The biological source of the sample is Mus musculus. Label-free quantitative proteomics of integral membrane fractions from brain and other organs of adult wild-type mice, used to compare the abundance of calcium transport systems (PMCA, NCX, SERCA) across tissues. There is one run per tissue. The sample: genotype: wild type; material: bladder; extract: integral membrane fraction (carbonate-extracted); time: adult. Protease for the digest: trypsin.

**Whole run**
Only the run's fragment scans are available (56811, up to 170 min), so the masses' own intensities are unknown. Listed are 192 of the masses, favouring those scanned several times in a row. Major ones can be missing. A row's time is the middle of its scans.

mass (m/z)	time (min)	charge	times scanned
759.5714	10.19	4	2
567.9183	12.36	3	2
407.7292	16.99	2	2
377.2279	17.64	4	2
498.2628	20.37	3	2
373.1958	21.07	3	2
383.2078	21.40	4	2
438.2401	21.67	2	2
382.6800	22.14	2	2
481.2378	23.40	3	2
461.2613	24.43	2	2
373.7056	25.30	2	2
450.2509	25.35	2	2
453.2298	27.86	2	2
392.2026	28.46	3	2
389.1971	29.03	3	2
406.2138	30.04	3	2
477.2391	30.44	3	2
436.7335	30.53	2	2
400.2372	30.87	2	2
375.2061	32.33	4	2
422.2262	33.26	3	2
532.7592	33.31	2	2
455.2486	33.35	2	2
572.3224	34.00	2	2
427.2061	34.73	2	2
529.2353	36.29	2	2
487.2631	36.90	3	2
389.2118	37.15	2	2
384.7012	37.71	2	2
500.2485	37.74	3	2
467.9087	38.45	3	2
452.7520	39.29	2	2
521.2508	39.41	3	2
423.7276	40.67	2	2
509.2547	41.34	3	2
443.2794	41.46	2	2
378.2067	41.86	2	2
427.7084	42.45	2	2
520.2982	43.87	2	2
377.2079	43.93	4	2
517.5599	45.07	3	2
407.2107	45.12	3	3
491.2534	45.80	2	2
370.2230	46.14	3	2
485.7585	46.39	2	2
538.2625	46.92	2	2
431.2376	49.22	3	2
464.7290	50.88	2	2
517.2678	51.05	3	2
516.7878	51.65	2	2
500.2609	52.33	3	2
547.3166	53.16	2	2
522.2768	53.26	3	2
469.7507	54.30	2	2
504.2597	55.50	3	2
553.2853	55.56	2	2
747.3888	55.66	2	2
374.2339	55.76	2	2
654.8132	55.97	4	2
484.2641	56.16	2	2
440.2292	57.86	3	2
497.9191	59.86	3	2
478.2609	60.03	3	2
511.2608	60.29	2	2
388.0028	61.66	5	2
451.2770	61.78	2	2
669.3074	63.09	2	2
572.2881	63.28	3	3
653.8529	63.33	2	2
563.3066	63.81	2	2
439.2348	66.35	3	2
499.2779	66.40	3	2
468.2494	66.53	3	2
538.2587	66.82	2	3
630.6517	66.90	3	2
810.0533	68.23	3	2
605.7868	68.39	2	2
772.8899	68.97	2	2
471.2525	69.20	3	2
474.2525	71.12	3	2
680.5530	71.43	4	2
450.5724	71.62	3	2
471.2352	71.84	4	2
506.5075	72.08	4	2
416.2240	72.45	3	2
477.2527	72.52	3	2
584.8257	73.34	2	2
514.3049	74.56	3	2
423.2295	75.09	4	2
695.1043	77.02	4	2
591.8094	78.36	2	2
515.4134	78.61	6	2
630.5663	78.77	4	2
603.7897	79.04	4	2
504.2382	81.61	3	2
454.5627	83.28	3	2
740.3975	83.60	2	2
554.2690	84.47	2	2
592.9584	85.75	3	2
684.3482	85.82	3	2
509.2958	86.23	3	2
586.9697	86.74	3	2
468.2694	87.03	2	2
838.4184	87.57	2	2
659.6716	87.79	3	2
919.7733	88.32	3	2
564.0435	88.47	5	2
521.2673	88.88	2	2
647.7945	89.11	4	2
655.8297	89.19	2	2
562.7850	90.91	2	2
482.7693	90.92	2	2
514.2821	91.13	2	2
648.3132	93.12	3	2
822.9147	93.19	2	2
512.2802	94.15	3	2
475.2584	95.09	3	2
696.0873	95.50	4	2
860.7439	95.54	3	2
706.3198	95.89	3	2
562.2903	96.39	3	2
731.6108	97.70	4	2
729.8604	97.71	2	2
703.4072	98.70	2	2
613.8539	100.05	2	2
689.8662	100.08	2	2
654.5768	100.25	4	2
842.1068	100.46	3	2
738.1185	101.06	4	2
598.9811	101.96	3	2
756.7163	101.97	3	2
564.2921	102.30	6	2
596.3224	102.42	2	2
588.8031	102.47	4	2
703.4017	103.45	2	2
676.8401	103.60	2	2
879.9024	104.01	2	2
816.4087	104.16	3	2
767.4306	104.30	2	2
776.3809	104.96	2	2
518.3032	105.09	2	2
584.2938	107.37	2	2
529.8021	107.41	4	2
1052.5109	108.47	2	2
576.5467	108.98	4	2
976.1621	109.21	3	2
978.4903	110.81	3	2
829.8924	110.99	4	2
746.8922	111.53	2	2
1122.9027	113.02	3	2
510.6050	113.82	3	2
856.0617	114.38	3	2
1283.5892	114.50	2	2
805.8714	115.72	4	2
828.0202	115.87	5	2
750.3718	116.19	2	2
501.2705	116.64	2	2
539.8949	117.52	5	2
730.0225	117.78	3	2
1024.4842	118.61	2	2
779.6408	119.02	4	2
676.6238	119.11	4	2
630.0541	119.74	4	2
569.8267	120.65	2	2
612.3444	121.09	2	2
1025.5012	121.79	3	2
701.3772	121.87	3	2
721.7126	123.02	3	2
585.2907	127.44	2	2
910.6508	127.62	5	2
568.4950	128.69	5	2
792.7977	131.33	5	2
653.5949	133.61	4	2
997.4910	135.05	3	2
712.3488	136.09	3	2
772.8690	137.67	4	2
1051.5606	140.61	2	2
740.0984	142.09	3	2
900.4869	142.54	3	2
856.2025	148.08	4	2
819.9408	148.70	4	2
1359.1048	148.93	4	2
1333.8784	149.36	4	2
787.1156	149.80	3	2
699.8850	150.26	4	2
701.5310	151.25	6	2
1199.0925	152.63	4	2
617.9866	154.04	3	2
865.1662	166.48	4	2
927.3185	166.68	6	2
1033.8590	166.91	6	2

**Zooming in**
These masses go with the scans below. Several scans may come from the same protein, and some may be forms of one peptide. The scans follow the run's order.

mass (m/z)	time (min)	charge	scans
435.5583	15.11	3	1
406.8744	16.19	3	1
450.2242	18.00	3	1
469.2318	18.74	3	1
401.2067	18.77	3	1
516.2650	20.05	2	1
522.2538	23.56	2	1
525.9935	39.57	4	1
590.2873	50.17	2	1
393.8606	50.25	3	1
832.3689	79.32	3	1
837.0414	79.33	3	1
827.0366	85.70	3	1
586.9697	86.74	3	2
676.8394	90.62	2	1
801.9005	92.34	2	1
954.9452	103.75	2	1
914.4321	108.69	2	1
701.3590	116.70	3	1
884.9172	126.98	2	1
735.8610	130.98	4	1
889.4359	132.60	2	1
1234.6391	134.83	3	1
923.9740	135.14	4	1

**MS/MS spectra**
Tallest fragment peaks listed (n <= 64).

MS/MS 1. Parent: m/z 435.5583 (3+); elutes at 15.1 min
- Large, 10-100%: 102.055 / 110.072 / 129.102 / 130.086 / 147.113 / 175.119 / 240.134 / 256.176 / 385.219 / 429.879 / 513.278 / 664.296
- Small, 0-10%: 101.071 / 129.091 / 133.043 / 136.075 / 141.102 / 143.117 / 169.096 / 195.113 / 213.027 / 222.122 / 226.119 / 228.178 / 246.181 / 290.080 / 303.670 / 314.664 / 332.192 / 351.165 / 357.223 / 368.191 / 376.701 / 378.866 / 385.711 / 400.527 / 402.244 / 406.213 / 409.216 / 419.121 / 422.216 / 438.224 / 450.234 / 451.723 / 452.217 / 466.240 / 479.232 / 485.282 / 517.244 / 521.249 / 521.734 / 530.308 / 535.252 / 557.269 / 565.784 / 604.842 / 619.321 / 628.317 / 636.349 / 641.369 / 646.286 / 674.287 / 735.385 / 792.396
Possible identities:
1. RVEQKEEC[Carbamidomethyl]VK - 99%
Interpreted peaks:
- 147.113: y1 +K
- 246.181: y2 +V
- 406.213: y3 +C[Carbamidomethyl]
- 535.252: y4 +E
- 664.296: y5 +E
- 792.396: y6 +K
- 256.176: b2 +RV
- 385.219: b3 +E
- 513.278: b4 +Q
- 641.369: b5 +K
- 385.711: b6++ +E
- 450.234: b7++ +E
- 129.102: y1-H2O
- 130.086: y1-NH3
- 517.244: y4-H2O
- 646.286: y5-H2O
- 451.723: y7-H2O++
- 452.217: y7-NH3++
- 565.784: y9-H2O++
- 368.191: b3-NH3
- 376.701: b6-H2O++
- 521.249: b8-H2O++
- 521.734: b8-NH3++
- 228.178: a2
- 357.223: a3
- 485.282: a4
- 429.879: precursor-NH3+++
- 290.080: int. EC[Carbamidomethyl]
- 419.121: int. EEC[Carbamidomethyl]
- 101.071: Imm-Q
- 102.055: Imm-E
- 133.043: Imm-C(cam)

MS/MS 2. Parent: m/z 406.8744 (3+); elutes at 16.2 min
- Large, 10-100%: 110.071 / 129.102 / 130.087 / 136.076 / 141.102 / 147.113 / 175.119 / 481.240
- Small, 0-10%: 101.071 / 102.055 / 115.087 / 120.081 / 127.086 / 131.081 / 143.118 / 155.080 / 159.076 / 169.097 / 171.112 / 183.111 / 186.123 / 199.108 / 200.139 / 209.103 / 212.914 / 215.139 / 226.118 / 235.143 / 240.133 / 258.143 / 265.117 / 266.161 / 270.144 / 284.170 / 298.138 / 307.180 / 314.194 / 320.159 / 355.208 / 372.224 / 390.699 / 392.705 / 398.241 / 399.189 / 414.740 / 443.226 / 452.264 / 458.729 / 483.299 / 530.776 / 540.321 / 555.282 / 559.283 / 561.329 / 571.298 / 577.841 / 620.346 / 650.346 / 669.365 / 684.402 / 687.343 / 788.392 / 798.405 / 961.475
Possible identities:
1. TGVYEEK[Carbamidomethyl]HAK - 45%
2. TGVYEE[Carbamidomethyl]KHAK - 25%
The doubt is over which residue is modified.
Interpreted peaks, taking the likeliest candidate:
- 147.113: y1 +K
- 355.208: y3 +HA
- 540.321: y4 +K[Carbamidomethyl]
- 669.365: y5 +E
- 798.405: y6 +E
- 961.475: y7 +Y
- 481.240: y7++
- 530.776: y8++ +V
- 559.283: y9++ +G
- 159.076: b2 +TG
- 258.143: b3 +V
- 129.102: y1-H2O
- 130.087: y1-NH3
- 200.139: y2-H2O
- 390.699: y6-H2O++
- 240.133: b3-H2O
- 131.081: a2
- 320.159: int. GVY
- 102.055: Imm-E
- 110.071: Imm-H
- 136.076: Imm-Y

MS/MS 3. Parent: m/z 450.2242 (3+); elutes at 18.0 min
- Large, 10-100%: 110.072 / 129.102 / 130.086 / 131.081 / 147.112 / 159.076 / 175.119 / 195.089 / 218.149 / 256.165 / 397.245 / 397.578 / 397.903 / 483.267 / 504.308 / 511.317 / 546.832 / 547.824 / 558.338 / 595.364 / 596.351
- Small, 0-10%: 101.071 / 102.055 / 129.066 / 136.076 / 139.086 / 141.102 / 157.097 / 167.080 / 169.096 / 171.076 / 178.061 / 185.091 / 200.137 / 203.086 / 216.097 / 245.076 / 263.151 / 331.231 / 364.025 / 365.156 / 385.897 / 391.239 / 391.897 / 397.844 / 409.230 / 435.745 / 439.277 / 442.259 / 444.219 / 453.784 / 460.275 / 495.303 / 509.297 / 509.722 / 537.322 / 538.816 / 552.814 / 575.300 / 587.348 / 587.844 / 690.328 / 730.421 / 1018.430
Possible identities:
1. AKKDDTDDEIAK - 90%
Interpreted peaks:
- 147.112: y1 +K
- 218.149: y2 +A
- 331.231: y3 +I
- 460.275: y4 +E
- 575.300: y5 +D
- 690.328: y6 +D
- 200.137: b2 +AK
- 1018.430: b9
- 509.722: b9++
- 129.102: y1-H2O
- 130.086: y1-NH3
- 442.259: y4-H2O
- 444.219: precursor-H2O+++
- 102.055: Imm-E

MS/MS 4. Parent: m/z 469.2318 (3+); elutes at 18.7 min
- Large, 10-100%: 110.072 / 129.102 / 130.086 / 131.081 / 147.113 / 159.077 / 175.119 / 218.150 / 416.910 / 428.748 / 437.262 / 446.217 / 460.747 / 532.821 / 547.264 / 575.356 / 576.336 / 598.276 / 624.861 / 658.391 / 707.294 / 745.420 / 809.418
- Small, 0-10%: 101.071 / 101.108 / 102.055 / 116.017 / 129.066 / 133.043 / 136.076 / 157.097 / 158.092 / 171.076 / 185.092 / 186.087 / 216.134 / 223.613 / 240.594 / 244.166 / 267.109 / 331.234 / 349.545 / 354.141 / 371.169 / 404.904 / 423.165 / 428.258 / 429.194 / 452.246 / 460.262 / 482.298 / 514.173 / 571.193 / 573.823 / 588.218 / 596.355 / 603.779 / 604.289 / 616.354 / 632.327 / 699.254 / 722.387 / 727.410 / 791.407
Possible identities:
1. AKKDDTDD[Carbamidomethyl]EIAK - 20%
2. AKKDDTDDE[Carbamidomethyl]IAK - 15%
The doubt is over which residue is modified.
Interpreted peaks, taking the likeliest candidate:
- 147.113: y1 +K
- 218.150: y2 +A
- 331.234: y3 +I
- 632.327: y5 +D[Carbamidomethyl]E
- 603.779: y10++
- 129.102: y1-H2O
- 130.086: y1-NH3
- 101.108: Imm-K
- 102.055: Imm-E

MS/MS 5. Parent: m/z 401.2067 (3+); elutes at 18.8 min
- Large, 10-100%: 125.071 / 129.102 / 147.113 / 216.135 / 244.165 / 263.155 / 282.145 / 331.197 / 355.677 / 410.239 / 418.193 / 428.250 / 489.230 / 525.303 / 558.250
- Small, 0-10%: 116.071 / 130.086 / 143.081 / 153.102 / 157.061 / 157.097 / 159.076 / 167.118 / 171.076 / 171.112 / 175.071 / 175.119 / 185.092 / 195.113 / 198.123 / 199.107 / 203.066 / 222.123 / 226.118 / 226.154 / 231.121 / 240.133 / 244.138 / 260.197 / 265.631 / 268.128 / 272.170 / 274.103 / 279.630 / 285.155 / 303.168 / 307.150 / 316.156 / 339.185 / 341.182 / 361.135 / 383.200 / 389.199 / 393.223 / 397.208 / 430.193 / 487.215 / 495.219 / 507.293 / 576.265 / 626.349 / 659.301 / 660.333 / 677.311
Possible identities:
1. SKSDASTPPSPK - 99%
Interpreted peaks:
- 147.113: y1 +K
- 244.165: y2 +P
- 331.197: y3 +S
- 428.250: y4 +P
- 525.303: y5 +P
- 263.155: y5++
- 626.349: y6 +T
- 216.135: b2 +SK
- 303.168: b3 +S
- 418.193: b4 +D
- 489.230: b5 +A
- 576.265: b6 +S
- 677.311: b7 +T
- 129.102: y1-H2O
- 130.086: y1-NH3
- 226.154: y2-H2O
- 157.097: y3-H2O++
- 410.239: y4-H2O
- 507.293: y5-H2O
- 198.123: b2-H2O
- 199.107: b2-NH3
- 285.155: b3-H2O
- 143.081: b3-H2O++
- 558.250: b6-H2O
- 279.630: b6-H2O++
- 659.301: b7-H2O
- 159.076: int. AS
- 167.118: int. PP-CO
- 175.071: int. SD-CO
- 185.092: int. PS
- 195.113: int. PP
- 203.066: int. SD
- 274.103: int. SDA
- 282.145: int. PPS
- 361.135: int. SDAS

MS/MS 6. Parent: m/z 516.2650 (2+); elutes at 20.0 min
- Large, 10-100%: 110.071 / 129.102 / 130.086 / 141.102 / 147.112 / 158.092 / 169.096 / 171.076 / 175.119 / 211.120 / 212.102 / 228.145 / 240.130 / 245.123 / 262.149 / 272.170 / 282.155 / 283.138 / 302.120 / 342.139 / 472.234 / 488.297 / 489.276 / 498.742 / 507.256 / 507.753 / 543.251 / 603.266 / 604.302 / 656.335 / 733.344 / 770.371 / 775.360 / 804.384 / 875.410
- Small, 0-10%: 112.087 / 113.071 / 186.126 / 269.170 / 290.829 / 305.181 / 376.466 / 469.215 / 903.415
Possible identities:
1. ARAEDLNSR - 99%
Interpreted peaks:
- 175.119: y1 +R
- 262.149: y2 +S
- 489.276: y4 +LN
- 604.302: y5 +D
- 733.344: y6 +E
- 804.384: y7 +A
- 228.145: b2 +AR
- 543.251: b5 +AED
- 656.335: b6 +L
- 770.371: b7 +N
- 158.092: y1-NH3
- 245.123: y2-NH3
- 472.234: y8-NH3++
- 211.120: b2-NH3
- 282.155: b3-NH3
- 507.256: precursor-H2O++
- 507.753: precursor-NH3++
- 112.087: Imm-R-NH3

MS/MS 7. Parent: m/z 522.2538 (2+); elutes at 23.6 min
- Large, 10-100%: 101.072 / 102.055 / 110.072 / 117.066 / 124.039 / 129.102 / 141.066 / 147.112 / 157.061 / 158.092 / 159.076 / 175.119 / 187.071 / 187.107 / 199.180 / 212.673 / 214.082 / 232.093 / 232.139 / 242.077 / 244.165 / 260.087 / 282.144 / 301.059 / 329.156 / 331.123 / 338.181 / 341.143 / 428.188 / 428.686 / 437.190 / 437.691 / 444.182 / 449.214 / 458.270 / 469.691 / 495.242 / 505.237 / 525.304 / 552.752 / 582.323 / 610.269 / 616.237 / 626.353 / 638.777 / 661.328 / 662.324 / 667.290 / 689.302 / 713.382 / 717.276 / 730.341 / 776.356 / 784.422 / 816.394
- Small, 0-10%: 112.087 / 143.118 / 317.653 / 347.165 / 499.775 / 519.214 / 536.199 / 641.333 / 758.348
Possible identities:
1. SD[Carbamidomethyl]ASTPPSPK - 50%
2. [Carbamidomethyl]-SDASTPPSPK - 25%
The doubt is over which residue is modified.
Interpreted peaks, taking the likeliest candidate:
- 147.112: y1 +K
- 244.165: y2 +P
- 525.304: y5 +PPS
- 626.353: y6 +T
- 713.382: y7 +S
- 784.422: y8 +A
- 260.087: b2 +SD[Carbamidomethyl]
- 331.123: b3 +A
- 519.214: b5 +ST
- 129.102: y1-H2O
- 242.077: b2-H2O
- 232.093: a2

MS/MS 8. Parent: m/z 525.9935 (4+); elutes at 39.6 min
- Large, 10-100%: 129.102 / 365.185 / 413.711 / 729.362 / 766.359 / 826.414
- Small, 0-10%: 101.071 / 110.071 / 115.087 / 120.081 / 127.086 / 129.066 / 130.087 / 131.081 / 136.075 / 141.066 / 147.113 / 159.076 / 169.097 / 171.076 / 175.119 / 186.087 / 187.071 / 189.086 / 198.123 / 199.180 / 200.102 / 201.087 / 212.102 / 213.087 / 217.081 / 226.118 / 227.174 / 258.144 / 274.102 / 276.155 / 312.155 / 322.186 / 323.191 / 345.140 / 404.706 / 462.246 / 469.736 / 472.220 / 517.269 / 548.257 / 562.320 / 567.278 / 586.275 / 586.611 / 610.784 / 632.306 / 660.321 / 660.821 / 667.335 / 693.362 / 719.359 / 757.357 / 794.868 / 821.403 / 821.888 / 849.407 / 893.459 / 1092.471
Possible identities:
1. [Carbamidomethyl]-TDAPQPDVKDEEGKEEEK - 80%
2. TD[Carbamidomethyl]APQPDVKDEEGKEEEK - 5%
The doubt is over which residue is modified.
Interpreted peaks, taking the likeliest candidate:
- 147.113: y1 +K
- 276.155: y2 +E
- 719.359: y6
- 1092.471: y9 +DEE
- 610.784: y10++ +K
- 660.321: y11++ +V
- 766.359: y13++ +PD
- 586.275: y15+++ +PQ
- 159.076: b1 +[Carbamidomethyl]-T
- 274.102: b2 +D
- 345.140: b3 +A
- 129.102: y1-H2O
- 130.087: y1-NH3
- 258.144: y2-H2O
- 757.357: y13-H2O++
- 821.888: y14-NH3++
- 131.081: a1
- 101.071: Imm-Q
- 586.611: y15+++ 13C
- 660.821: y11++ 13C

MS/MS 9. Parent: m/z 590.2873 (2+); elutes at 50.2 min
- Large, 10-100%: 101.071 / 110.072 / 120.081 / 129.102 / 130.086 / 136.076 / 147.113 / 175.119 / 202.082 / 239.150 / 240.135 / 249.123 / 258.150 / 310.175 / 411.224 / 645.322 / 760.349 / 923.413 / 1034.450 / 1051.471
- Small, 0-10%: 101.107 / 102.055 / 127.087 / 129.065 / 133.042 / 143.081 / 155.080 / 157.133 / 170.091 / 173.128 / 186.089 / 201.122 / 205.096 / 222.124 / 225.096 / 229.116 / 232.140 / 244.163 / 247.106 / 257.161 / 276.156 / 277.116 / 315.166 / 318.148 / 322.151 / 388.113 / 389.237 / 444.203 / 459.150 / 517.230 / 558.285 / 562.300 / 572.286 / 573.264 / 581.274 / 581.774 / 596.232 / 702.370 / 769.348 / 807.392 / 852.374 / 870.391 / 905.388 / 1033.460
Possible identities:
1. KQYDSFTYK - 99%
Interpreted peaks:
- 147.113: y1 +K
- 310.175: y2 +Y
- 411.224: y3 +T
- 558.285: y4 +F
- 645.322: y5 +S
- 760.349: y6 +D
- 923.413: y7 +Y
- 1051.471: y8 +Q
- 257.161: b2 +KQ
- 769.348: b6
- 870.391: b7 +T
- 1033.460: b8 +Y
- 517.230: b8++
- 129.102: y1-H2O
- 130.086: y1-NH3
- 1034.450: y8-NH3
- 239.150: b2-H2O
- 240.135: b2-NH3
- 101.107: a1
- 581.274: precursor-H2O++
- 581.774: precursor-NH3++
- 249.123: int. FT
- 101.071: Imm-Q
- 120.081: Imm-F
- 136.076: Imm-Y

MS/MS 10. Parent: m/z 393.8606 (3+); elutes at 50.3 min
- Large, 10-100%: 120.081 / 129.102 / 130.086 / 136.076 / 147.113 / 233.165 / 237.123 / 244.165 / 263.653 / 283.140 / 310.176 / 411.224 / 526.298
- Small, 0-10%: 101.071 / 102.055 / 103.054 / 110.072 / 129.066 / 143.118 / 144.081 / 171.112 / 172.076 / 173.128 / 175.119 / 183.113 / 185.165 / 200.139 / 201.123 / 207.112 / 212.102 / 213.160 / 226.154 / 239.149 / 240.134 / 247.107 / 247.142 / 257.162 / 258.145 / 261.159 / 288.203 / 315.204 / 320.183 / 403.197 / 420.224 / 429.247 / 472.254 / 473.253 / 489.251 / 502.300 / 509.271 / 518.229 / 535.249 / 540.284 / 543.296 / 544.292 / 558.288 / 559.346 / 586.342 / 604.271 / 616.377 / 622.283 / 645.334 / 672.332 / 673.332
The same neutral mass as scan 9, in a different charge state and at about the same time. The peaks in common include scan 9's b2, y1, y2, y3 and y4.
Possible identities:
1. KQYDSFTYK - 99%
Interpreted peaks:
- 147.113: y1 +K
- 310.176: y2 +Y
- 411.224: y3 +T
- 558.288: y4 +F
- 257.162: b2 +KQ
- 420.224: b3 +Y
- 535.249: b4 +D
- 622.283: b5 +S
- 129.102: y1-H2O
- 130.086: y1-NH3
- 540.284: y4-H2O
- 239.149: b2-H2O
- 240.134: b2-NH3
- 120.081: b2-H2O++
- 403.197: b3-NH3
- 518.229: b4-NH3
- 604.271: b5-H2O
- 101.071: Imm-Q
- 136.076: Imm-Y
Probably co-isolated: FLPNAPK [z=2] - y2 244.165, b2 261.159, y3 315.204, y4 429.247, b4 472.254, y5 526.298, b5 543.296

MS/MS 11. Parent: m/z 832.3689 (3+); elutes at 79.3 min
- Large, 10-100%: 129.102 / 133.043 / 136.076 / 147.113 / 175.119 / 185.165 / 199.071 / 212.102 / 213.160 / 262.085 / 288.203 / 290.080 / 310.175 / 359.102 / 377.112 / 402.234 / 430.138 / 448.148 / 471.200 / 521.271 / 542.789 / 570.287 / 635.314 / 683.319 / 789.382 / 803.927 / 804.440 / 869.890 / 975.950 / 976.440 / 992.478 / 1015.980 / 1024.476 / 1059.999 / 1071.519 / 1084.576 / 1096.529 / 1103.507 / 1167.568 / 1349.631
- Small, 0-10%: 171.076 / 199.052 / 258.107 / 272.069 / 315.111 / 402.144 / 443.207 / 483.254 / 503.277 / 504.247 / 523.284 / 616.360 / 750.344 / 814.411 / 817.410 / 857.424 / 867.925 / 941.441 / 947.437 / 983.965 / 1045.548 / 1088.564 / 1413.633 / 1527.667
Possible identities:
1. C[Carbamidomethyl]ESAPGC[Carbamidomethyl]GVWQRPM[Oxidation]IDNPNYK - 99%
Interpreted peaks:
- 147.113: y1 +K
- 310.175: y2 +Y
- 521.271: y4 +PN
- 635.314: y5 +N
- 750.344: y6 +D
- 789.382: y12++
- 947.437: y15++ +C[Carbamidomethyl]GV
- 975.950: y16++ +G
- 1024.476: y17++ +P
- 1059.999: y18++ +A
- 1103.507: y19++ +S
- 290.080: b2 +C[Carbamidomethyl]E
- 377.112: b3 +S
- 448.148: b4 +A
- 129.102: y1-H2O
- 504.247: y4-NH3
- 992.478: y17-CH4SO++
- 1071.519: y19-CH4SO++
- 272.069: b2-H2O
- 359.102: b3-H2O
- 430.138: b4-H2O
- 133.043: a1
- 262.085: a2
- 212.102: int. NP
- 315.111: int. PGC[Carbamidomethyl]
- 471.200: int. PGC[Carbamidomethyl]GV
- 136.076: Imm-Y

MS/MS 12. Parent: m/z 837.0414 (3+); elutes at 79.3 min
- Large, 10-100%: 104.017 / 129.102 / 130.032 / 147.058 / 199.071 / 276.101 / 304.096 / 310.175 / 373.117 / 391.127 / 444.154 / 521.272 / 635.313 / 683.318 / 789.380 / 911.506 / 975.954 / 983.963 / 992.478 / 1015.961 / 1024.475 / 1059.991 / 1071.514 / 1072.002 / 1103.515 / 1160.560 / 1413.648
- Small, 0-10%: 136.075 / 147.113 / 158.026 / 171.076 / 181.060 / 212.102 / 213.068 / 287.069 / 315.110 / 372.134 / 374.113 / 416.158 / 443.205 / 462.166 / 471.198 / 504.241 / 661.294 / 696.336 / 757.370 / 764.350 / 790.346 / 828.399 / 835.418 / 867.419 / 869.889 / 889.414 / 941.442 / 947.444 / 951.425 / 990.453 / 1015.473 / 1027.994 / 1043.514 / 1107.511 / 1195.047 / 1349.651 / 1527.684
Relative to scan 11, the neutral mass is about 14.02 Da heavier. Shared peaks include that scan's y4, y5, y12++, y15++, y16++, y17++, y18++ and y19++. Moved by the same mass: that scan's b2 to 304.096, b3 to 391.127, b4 to 462.166.
Possible identities:
1. C[Carbamidomethyl]E[Methyl]SAPGC[Carbamidomethyl]GVWQRPM[Oxidation]IDNPNYK - 70%
2. C[Carbamidomethyl]E[Methyl]SAPGC[Carbamidomethyl]GVWQRP[Oxidation]MIDNPNYK - 20%
The doubt is over which residue is modified.
Interpreted peaks, taking the likeliest candidate:
- 147.113: y1 +K
- 310.175: y2 +Y
- 521.272: y4 +PN
- 635.313: y5 +N
- 1107.511: y9
- 696.336: y11++ +QR
- 789.380: y12++ +W
- 867.419: y14++ +GV
- 947.444: y15++ +C[Carbamidomethyl]
- 975.954: y16++ +G
- 1024.475: y17++ +P
- 1059.991: y18++ +A
- 1103.515: y19++ +S
- 304.096: b2 +C[Carbamidomethyl]E[Methyl]
- 391.127: b3 +S
- 462.166: b4 +A
- 129.102: y1-H2O
- 504.241: y4-NH3
- 1043.514: y9-CH4SO
- 992.478: y17-CH4SO++
- 1015.473: y17-H2O++
- 1015.961: y17-NH3++
- 1027.994: y18-CH4SO++
- 1071.514: y19-CH4SO++
- 373.117: b3-H2O
- 444.154: b4-H2O
- 276.101: a2
- 212.102: int. NP
- 315.110: int. PGC[Carbamidomethyl]
- 372.134: int. PGC[Carbamidomethyl]G
- 471.198: int. PGC[Carbamidomethyl]GV
- 136.075: Imm-Y

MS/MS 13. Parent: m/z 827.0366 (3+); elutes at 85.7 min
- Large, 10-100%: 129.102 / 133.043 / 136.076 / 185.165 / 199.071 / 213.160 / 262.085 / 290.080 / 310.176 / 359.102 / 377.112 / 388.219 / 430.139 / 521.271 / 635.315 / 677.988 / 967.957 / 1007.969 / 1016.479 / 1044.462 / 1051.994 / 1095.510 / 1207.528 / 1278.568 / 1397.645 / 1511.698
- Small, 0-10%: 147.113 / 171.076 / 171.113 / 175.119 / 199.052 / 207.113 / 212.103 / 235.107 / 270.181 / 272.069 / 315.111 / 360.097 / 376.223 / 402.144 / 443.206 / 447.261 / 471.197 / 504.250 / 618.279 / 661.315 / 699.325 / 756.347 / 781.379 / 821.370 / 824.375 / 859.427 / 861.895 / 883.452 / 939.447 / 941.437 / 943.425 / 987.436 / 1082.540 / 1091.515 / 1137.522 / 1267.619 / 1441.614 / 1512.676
Against scan 11, the neutral mass is about 16.00 Da lighter. The peaks in common include scan 11's b2, b3, y1, y2, y4 and y5. Moved by the same mass, divided by the ion's charge: scan 11's y12++ to 781.379, y15++ to 939.447, y16++ to 967.957, y17++ to 1016.479, y18++ to 1051.994.
Possible identities:
1. C[Carbamidomethyl]ESAPGC[Carbamidomethyl]GVWQRPMIDNPNYK - 99%
Interpreted peaks:
- 147.113: y1 +K
- 310.176: y2 +Y
- 521.271: y4 +PN
- 635.315: y5 +N
- 1091.515: y9
- 781.379: y12++ +WQR
- 859.427: y14++ +GV
- 939.447: y15++ +C[Carbamidomethyl]
- 967.957: y16++ +G
- 1016.479: y17++ +P
- 1051.994: y18++ +A
- 1095.510: y19++ +S
- 290.080: b2 +C[Carbamidomethyl]E
- 377.112: b3 +S
- 129.102: y1-H2O
- 504.250: y4-NH3
- 1007.969: y17-NH3++
- 272.069: b2-H2O
- 359.102: b3-H2O
- 430.139: b4-H2O
- 133.043: a1
- 262.085: a2
- 212.103: int. NP
- 315.111: int. PGC[Carbamidomethyl]
- 136.076: Imm-Y

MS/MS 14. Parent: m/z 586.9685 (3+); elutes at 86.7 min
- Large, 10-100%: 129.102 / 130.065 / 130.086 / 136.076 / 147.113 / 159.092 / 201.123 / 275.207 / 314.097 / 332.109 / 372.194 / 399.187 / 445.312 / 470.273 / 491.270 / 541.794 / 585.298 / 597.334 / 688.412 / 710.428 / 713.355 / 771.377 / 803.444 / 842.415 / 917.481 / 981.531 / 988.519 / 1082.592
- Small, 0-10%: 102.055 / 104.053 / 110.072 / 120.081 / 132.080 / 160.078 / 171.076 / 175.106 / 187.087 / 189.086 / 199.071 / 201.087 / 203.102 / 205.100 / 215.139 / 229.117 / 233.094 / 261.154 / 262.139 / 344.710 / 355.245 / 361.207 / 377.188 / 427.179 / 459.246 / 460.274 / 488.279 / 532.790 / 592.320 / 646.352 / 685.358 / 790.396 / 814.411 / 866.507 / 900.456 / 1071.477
Possible identities:
1. RVVDDWANDGWGLKK - 99%
Interpreted peaks:
- 147.113: y1 +K
- 275.207: y2 +K
- 445.312: y4 +GL
- 688.412: y6 +GW
- 344.710: y6++
- 803.444: y7 +D
- 917.481: y8 +N
- 459.246: y8++
- 988.519: y9 +A
- 355.245: b3 +RVV
- 470.273: b4 +D
- 585.298: b5 +D
- 771.377: b6 +W
- 842.415: b7 +A
- 1071.477: b9 +ND
- 129.102: y1-H2O
- 130.086: y1-NH3
- 900.456: y8-NH3
- 120.081: b2-NH3++
- 377.188: b6-H2O++
- 159.092: Imm-W

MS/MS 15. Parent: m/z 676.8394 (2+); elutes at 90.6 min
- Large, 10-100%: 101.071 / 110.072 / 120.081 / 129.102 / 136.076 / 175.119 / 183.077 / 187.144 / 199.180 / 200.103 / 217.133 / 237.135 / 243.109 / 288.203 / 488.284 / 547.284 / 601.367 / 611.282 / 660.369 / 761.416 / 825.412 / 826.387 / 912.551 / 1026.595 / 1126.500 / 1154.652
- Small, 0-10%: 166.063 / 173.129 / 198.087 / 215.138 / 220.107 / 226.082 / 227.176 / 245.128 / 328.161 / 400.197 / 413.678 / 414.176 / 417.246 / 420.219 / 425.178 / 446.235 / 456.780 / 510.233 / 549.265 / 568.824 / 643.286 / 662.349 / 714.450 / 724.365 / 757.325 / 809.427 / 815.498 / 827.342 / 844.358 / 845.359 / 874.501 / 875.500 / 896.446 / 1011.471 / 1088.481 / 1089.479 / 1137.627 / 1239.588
Possible identities:
1. ILDDSFIEGTSR - 99%
Interpreted peaks:
- 175.119: y1 +R
- 420.219: y4 +GTS
- 549.265: y5 +E
- 662.349: y6 +I
- 809.427: y7 +F
- 896.446: y8 +S
- 1011.471: y9 +D
- 1126.500: y10 +D
- 1239.588: y11 +L
- 227.176: b2 +IL
- 245.128: y2-NH3
- 611.282: y11-H2O++
- 199.180: a2
- 120.081: Imm-F
Probably co-isolated: AQQNPTLLAELR [z=2] - b2 200.103, y2 288.203, b3 328.161, y3 417.246, y4 488.284, y5 601.367, y6 714.450, y7 815.498, y8 912.551, y9 1026.595, y10 1154.652

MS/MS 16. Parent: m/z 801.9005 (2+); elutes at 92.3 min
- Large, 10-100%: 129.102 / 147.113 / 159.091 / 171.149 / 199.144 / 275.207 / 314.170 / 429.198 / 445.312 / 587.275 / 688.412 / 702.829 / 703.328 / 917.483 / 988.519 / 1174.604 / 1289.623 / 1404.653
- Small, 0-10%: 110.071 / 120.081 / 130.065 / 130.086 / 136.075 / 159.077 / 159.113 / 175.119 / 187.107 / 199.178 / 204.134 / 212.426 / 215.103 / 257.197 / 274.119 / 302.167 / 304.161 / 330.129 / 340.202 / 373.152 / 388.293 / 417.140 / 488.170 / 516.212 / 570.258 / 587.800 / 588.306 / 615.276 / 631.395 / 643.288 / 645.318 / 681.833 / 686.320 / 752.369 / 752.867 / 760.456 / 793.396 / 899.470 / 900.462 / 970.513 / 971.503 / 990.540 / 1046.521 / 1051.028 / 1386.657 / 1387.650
Relative to scan 14, the neutral mass is about 156.10 Da lighter. Shared peaks include that scan's y1, y2, y4, y6, y8 and y9. Shifted by that mass: that scan's b3 to 199.144 (b2 here), b4 to 314.170 (b3 here), b5 to 429.198 (b4 here), b6 to 615.276 (b5 here), b7 to 686.320 (b6 here).
Possible identities:
1. VVDDWANDGWGLKK - 99%
Interpreted peaks:
- 147.113: y1 +K
- 275.207: y2 +K
- 388.293: y3 +L
- 445.312: y4 +G
- 631.395: y5 +W
- 688.412: y6 +G
- 917.483: y8 +ND
- 988.519: y9 +A
- 1174.604: y10 +W
- 587.800: y10++
- 1289.623: y11 +D
- 645.318: y11++
- 1404.653: y12 +D
- 702.829: y12++
- 752.369: y13++ +V
- 199.144: b2 +VV
- 314.170: b3 +D
- 429.198: b4 +D
- 615.276: b5 +W
- 686.320: b6 +A
- 129.102: y1-H2O
- 130.086: y1-NH3
- 257.197: y2-H2O
- 899.470: y8-H2O
- 900.462: y8-NH3
- 970.513: y9-H2O
- 171.149: a2
- 187.107: int. VD-CO
- 215.103: int. VD
- 330.129: int. VDD
- 373.152: int. DWA
- 417.140: int. DDW
- 159.091: Imm-W
- 588.306: y10++ 13C
- 703.328: y12++ 13C

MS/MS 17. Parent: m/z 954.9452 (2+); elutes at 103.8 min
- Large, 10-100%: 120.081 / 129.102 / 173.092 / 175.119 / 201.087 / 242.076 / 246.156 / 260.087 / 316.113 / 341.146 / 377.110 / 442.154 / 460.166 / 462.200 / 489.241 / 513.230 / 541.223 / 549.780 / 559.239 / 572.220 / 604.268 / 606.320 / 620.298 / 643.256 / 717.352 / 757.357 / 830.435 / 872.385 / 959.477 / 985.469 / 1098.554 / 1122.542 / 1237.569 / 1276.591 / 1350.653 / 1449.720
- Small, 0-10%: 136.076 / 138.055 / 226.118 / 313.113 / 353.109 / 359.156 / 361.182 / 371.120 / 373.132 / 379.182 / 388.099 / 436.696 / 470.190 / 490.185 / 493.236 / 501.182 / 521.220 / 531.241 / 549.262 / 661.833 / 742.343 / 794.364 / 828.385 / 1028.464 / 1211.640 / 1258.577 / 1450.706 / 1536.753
Possible identities:
1. AEDGSVIDYELIDQDAR - 99%
Interpreted peaks:
- 175.119: y1 +R
- 246.156: y2 +A
- 361.182: y3 +D
- 489.241: y4 +Q
- 604.268: y5 +D
- 717.352: y6 +I
- 830.435: y7 +L
- 959.477: y8 +E
- 1122.542: y9 +Y
- 1237.569: y10 +D
- 1350.653: y11 +I
- 1449.720: y12 +V
- 1536.753: y13 +S
- 201.087: b2 +AE
- 316.113: b3 +D
- 373.132: b4 +G
- 460.166: b5 +S
- 559.239: b6 +V
- 442.154: b5-H2O
- 541.223: b6-H2O
- 173.092: a2
- 531.241: a6
- 242.076: int. DGS-H2O
- 260.087: int. DGS
- 359.156: int. DGSV
- 521.220: int. IDYE
- 136.076: Imm-Y

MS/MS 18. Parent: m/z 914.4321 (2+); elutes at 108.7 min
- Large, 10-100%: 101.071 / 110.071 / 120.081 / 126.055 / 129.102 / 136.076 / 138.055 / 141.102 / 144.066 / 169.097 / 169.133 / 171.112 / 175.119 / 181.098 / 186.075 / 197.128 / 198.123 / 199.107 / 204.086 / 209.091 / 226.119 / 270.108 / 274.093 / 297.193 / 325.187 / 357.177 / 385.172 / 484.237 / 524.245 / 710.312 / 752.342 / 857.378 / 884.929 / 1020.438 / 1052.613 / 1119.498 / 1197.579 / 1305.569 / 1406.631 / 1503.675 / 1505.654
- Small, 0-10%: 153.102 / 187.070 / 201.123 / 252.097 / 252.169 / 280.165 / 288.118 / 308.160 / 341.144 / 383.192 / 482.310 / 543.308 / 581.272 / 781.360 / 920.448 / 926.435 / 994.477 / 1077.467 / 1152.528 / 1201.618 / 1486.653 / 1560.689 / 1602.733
Possible identities: unassigned

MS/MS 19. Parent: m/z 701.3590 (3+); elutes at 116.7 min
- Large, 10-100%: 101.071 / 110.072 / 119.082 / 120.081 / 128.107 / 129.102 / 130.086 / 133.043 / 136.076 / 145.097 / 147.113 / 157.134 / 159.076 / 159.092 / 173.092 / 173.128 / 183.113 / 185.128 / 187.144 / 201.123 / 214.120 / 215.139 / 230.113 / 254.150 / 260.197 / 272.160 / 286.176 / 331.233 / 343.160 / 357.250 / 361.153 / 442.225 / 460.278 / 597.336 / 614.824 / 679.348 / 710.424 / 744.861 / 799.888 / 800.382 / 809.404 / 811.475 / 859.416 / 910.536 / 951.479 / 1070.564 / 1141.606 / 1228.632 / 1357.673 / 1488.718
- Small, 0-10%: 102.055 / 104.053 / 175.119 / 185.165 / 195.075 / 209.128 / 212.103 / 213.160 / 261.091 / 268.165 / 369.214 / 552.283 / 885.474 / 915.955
Possible identities:
1. VTALTQMESAC[Carbamidomethyl]VTIHEALK - 99%
Interpreted peaks:
- 147.113: y1 +K
- 260.197: y2 +L
- 331.233: y3 +A
- 460.278: y4 +E
- 597.336: y5 +H
- 710.424: y6 +I
- 811.475: y7 +T
- 910.536: y8 +V
- 1070.564: y9 +C[Carbamidomethyl]
- 1141.606: y10 +A
- 1228.632: y11 +S
- 614.824: y11++
- 1357.673: y12 +E
- 679.348: y12++
- 1488.718: y13 +M
- 744.861: y13++
- 859.416: y15++ +TQ
- 915.955: y16++ +L
- 951.479: y17++ +A
- 201.123: b2 +VT
- 272.160: b3 +A
- 129.102: y1-H2O
- 130.086: y1-NH3
- 799.888: y14-H2O++
- 800.382: y14-NH3++
- 183.113: b2-H2O
- 254.150: b3-H2O
- 173.128: a2
- 145.097: int. TA-CO
- 157.134: int. AL-CO
- 159.076: int. SA
- 173.092: int. TA
- 185.128: int. AL
- 187.144: int. LT-CO
- 212.103: int. TQ-H2O
- 215.139: int. LT
- 230.113: int. TQ
- 261.091: int. ME
- 268.165: int. TAL-H2O
- 286.176: int. TAL
- 361.153: int. TQM
- 101.071: Imm-Q
- 102.055: Imm-E
- 104.053: Imm-M
- 110.072: Imm-H
- 133.043: Imm-C(cam)

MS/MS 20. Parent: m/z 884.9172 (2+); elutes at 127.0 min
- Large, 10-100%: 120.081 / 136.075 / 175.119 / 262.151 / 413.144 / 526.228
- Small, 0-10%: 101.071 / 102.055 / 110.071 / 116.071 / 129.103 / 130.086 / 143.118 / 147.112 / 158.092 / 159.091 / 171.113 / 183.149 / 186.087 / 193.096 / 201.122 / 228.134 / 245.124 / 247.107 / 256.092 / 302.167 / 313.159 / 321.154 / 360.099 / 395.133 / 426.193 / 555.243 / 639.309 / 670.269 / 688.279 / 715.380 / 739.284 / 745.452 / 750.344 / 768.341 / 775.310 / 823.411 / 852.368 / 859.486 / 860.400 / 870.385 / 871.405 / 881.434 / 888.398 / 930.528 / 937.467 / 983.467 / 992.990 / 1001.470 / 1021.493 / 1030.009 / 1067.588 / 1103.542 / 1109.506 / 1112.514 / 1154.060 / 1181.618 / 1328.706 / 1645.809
Possible identities:
1. GLGTDEDSLIEIIC[Trioxidation]SR - 90%
Interpreted peaks:
- 175.119: y1 +R
- 262.151: y2 +S
- 413.144: y3 +C[Trioxidation]
- 526.228: y4 +I
- 639.309: y5 +I
- 881.434: y7 +IE
- 171.113: b2 +GL
- 228.134: b3 +G
- 688.279: b7
- 775.310: b8 +S
- 888.398: b9 +L
- 1001.470: b10 +I
- 158.092: y1-NH3
- 245.124: y2-NH3
- 395.133: y3-H2O
- 750.344: y6-H2O
- 426.193: b5-H2O
- 555.243: b6-H2O
- 670.269: b7-H2O
- 870.385: b9-H2O
- 983.467: b10-H2O
- 1112.514: b11-H2O
- 143.118: a2
- 860.400: a9
- 201.122: int. SL
- 102.055: Imm-E

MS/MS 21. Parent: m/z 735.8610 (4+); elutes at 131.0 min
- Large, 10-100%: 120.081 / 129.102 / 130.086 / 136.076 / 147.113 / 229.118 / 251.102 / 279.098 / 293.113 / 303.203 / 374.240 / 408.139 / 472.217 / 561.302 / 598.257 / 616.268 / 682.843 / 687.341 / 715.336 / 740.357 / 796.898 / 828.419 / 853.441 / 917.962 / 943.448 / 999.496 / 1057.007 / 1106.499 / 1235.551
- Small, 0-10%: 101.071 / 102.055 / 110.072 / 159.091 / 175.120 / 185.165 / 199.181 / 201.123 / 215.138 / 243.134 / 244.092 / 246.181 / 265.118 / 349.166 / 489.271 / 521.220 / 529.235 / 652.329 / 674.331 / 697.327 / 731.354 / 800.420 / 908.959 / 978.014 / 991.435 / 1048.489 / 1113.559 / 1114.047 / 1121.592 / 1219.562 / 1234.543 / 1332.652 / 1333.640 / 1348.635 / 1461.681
Possible identities:
1. RAEDGSVIDYELIDQDARELYDAGVK - 99%
Interpreted peaks:
- 147.113: y1 +K
- 246.181: y2 +V
- 303.203: y3 +G
- 374.240: y4 +A
- 489.271: y5 +D
- 652.329: y6 +Y
- 1121.592: y10
- 561.302: y10++
- 682.843: y12++ +QD
- 740.357: y13++ +D
- 796.898: y14++ +I
- 853.441: y15++ +L
- 917.962: y16++ +E
- 999.496: y17++ +Y
- 1057.007: y18++ +D
- 1113.559: y19++ +I
- 472.217: b4
- 529.235: b5 +G
- 616.268: b6 +S
- 715.336: b7 +V
- 828.419: b8 +I
- 943.448: b9 +D
- 1235.551: b11 +YE
- 1348.635: b12 +L
- 129.102: y1-H2O
- 130.086: y1-NH3
- 674.331: y12-NH3++
- 908.959: y16-H2O++
- 1048.489: y18-NH3++
- 598.257: b6-H2O
- 697.327: b7-H2O
- 349.166: b7-H2O++
- 687.341: a7
- 800.420: a8
- 201.123: int. ID-CO
- 215.138: int. EL-CO
- 229.118: int. ID
- 243.134: int. EL
- 244.092: int. DQ
- 251.102: int. DY-CO
- 265.118: int. YE-CO
- 279.098: int. DY
- 293.113: int. YE
- 408.139: int. DYE
- 521.220: int. IDYE
- 101.071: Imm-Q
- 102.055: Imm-E
- 136.076: Imm-Y

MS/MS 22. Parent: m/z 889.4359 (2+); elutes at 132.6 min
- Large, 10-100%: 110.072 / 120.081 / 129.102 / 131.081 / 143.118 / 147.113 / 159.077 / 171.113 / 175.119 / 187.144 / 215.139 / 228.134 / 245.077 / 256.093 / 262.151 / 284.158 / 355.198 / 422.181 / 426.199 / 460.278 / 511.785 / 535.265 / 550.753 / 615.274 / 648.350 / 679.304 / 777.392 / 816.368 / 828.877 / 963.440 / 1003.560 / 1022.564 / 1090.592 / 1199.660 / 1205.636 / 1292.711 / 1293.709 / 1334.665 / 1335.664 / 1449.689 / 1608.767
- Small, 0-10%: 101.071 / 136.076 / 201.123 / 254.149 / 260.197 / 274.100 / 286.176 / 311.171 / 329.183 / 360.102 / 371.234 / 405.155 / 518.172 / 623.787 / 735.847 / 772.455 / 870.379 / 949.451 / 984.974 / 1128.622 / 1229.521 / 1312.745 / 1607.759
Relative to scan 20, the neutral mass is about 9.04 Da heavier. Recurring here: that scan's b2, b3, y1 and y2. Moved by the same mass: scan 20's y3 to 422.181, y4 to 535.265, y5 to 648.350.
Possible identities:
1. GLGTDEDSLIEIIC[Carbamidomethyl]SR - 99%
Interpreted peaks:
- 175.119: y1 +R
- 262.151: y2 +S
- 422.181: y3 +C[Carbamidomethyl]
- 535.265: y4 +I
- 648.350: y5 +I
- 777.392: y6 +E
- 1003.560: y8 +LI
- 1090.592: y9 +S
- 1334.665: y11 +ED
- 1449.689: y12 +D
- 1607.759: y14 +GT
- 171.113: b2 +GL
- 228.134: b3 +G
- 329.183: b4 +T
- 405.155: y3-NH3
- 311.171: b4-H2O
- 426.199: b5-H2O
- 870.379: b9-H2O
- 143.118: a2
- 131.081: int. GT-CO
- 159.077: int. GT
- 201.123: int. SL
- 245.077: int. DE
- 360.102: int. DED
- 1335.664: y11 13C
- 1608.767: y14 13C

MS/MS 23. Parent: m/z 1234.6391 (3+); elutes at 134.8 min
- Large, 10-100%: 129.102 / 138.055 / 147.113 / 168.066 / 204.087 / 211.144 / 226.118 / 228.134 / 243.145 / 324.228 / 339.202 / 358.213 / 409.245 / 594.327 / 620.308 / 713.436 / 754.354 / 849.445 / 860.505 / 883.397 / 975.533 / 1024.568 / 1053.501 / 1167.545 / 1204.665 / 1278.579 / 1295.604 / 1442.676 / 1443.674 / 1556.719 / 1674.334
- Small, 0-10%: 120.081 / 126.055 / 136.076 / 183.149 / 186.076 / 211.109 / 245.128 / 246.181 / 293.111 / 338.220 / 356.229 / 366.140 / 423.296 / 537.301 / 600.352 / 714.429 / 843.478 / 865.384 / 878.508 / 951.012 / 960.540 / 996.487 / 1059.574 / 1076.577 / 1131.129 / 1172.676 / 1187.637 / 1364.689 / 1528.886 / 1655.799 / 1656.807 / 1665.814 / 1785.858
Possible identities:
1. LNKPFLFDTKPLIVQYEVNFQNGIEC[Carbamidomethyl]GGAYVK - 99%
Interpreted peaks:
- 147.113: y1 +K
- 246.181: y2 +V
- 409.245: y3 +Y
- 537.301: y5 +GA
- 594.327: y6 +G
- 754.354: y7 +C[Carbamidomethyl]
- 883.397: y8 +E
- 996.487: y9 +I
- 1053.501: y10 +G
- 1167.545: y11 +N
- 1295.604: y12 +Q
- 1442.676: y13 +F
- 1556.719: y14 +N
- 1655.799: y15 +V
- 228.134: b2 +LN
- 356.229: b3 +K
- 600.352: b5 +PF
- 713.436: b6 +L
- 860.505: b7 +F
- 975.533: b8 +D
- 1076.577: b9 +T
- 1204.665: b10 +K
- 129.102: y1-H2O
- 865.384: y8-H2O
- 1278.579: y12-NH3
- 211.109: b2-NH3
- 338.220: b3-H2O
- 339.202: b3-NH3
- 843.478: b7-NH3
- 1187.637: b10-NH3
- 183.149: int. PL-CO
- 211.144: int. PL
- 243.145: int. NK
- 245.128: int. PF
- 293.111: int. YE
- 324.228: int. PLI
- 358.213: int. PFL
- 423.296: int. PLIV
- 620.308: int. PFLFD
- 120.081: Imm-F
- 136.076: Imm-Y
- 1443.674: y13 13C
- 1656.807: y15 13C

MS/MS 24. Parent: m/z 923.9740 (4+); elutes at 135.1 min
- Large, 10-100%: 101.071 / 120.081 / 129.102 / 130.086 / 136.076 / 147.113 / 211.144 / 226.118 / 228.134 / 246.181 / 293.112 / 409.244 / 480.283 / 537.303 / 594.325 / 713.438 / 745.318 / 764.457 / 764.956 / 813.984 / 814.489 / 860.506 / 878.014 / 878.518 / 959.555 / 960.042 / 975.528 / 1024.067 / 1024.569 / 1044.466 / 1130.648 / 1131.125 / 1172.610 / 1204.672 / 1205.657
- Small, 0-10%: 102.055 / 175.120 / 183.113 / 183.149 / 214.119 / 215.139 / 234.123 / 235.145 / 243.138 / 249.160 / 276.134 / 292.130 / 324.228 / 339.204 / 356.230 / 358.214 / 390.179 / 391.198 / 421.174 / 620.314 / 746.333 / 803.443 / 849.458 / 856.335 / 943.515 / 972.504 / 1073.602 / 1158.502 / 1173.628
Compared with scan 23, the neutral mass is about 9.03 Da lighter. Recurring here: that scan's b7, b8, b10, y1, y2, y3, y5 and y6. Shifted by that mass: that scan's y7 to 745.318, y10 to 1044.466, y11 to 1158.502.
Possible identities:
1. LNKPFLFDTKPLIVQYEVNFQNGIEC[Trioxidation]GGAYVK - 90%
Interpreted peaks:
- 147.113: y1 +K
- 246.181: y2 +V
- 409.244: y3 +Y
- 480.283: y4 +A
- 537.303: y5 +G
- 594.325: y6 +G
- 745.318: y7 +C[Trioxidation]
- 1044.466: y10 +GIE
- 1158.502: y11 +N
- 228.134: b2 +LN
- 356.230: b3 +K
- 713.438: b6 +PFL
- 860.506: b7 +F
- 975.528: b8 +D
- 1204.672: b10 +TK
- 764.457: b13++ +PLI
- 813.984: b14++ +V
- 878.014: b15++ +Q
- 1024.067: b17++ +YE
- 1073.602: b18++ +V
- 129.102: y1-H2O
- 130.086: y1-NH3
- 339.204: b3-NH3
- 183.149: int. PL-CO
- 211.144: int. PL
- 214.119: int. VN
- 276.134: int. FQ
- 292.130: int. QY
- 293.112: int. YE
- 324.228: int. PLI
- 358.214: int. PFL
- 390.179: int. NFQ
- 391.198: int. VQY
- 421.174: int. QYE
- 101.071: Imm-Q
- 102.055: Imm-E
- 120.081: Imm-F
- 136.076: Imm-Y
- 764.956: b13++ 13C
- 814.489: b14++ 13C
- 878.518: b15++ 13C
- 1024.569: b17++ 13C

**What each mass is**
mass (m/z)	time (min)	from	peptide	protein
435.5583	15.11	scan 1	RVEQKEEC[Carbamidomethyl]VK	Tfrc
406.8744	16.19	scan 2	TGVYEEK[Carbamidomethyl]HAK (only a guess)	Canx, if the peptide is right
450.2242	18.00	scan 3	AKKDDTDDEIAK	Canx
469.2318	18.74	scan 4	AKKDDTDD[Carbamidomethyl]EIAK (only a guess)	Canx, if the peptide is right
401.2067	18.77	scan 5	SKSDASTPPSPK	Canx
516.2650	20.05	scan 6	ARAEDLNSR	Tmed3
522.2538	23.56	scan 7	SD[Carbamidomethyl]ASTPPSPK (only a guess)	Canx, if the peptide is right
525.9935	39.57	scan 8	[Carbamidomethyl]-TDAPQPDVKDEEGKEEEK (site uncertain)	Canx
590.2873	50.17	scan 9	KQYDSFTYK	Tmed3
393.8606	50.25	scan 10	KQYDSFTYK	Tmed3
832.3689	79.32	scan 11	C[Carbamidomethyl]ESAPGC[Carbamidomethyl]GVWQRPM[Oxidation]IDNPNYK	Canx
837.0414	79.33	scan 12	C[Carbamidomethyl]E[Methyl]SAPGC[Carbamidomethyl]GVWQRPM[Oxidation]IDNPNYK (site uncertain)	Canx
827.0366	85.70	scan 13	C[Carbamidomethyl]ESAPGC[Carbamidomethyl]GVWQRPMIDNPNYK	Canx
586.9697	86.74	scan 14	RVVDDWANDGWGLKK	Canx
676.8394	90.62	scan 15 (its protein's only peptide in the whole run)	ILDDSFIEGTSR	Zdhhc6 (rests on one peptide)
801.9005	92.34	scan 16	VVDDWANDGWGLKK	Canx
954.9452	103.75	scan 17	AEDGSVIDYELIDQDAR	Anxa2
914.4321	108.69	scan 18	unassigned	-
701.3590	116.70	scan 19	VTALTQMESAC[Carbamidomethyl]VTIHEALK	Tmed3
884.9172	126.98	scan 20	GLGTDEDSLIEIIC[Trioxidation]SR	Anxa2
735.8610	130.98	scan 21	RAEDGSVIDYELIDQDARELYDAGVK	Anxa2
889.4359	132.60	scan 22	GLGTDEDSLIEIIC[Carbamidomethyl]SR	Anxa2
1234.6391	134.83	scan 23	LNKPFLFDTKPLIVQYEVNFQNGIEC[Carbamidomethyl]GGAYVK	Canx
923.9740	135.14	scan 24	LNKPFLFDTKPLIVQYEVNFQNGIEC[Trioxidation]GGAYVK	Canx

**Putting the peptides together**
- Scans 3, 5, 8, 11, 12, 13, 14, 16, 23 and 24: 7 peptides of Calnexin (Canx, P35564). These scans cover residues 47-58, 89-100, 136-167, 361-381, 446-460 and 518-535 of its 591 residues. Scans 2, 4 and 7 may belong here too.
- Scans 6, 9, 10 and 19: 3 peptides of Transmembrane emp24 domain-containing protein 3 (Tmed3, Q78IS1). These scans cover residues 87-95, 138-156 and 174-182 of its 221 residues.
- Scans 17, 20, 21 and 22: 3 peptides of Annexin A2 (Anxa2, P07356). These scans cover residues 120-135 and 179-204 of its 339 residues.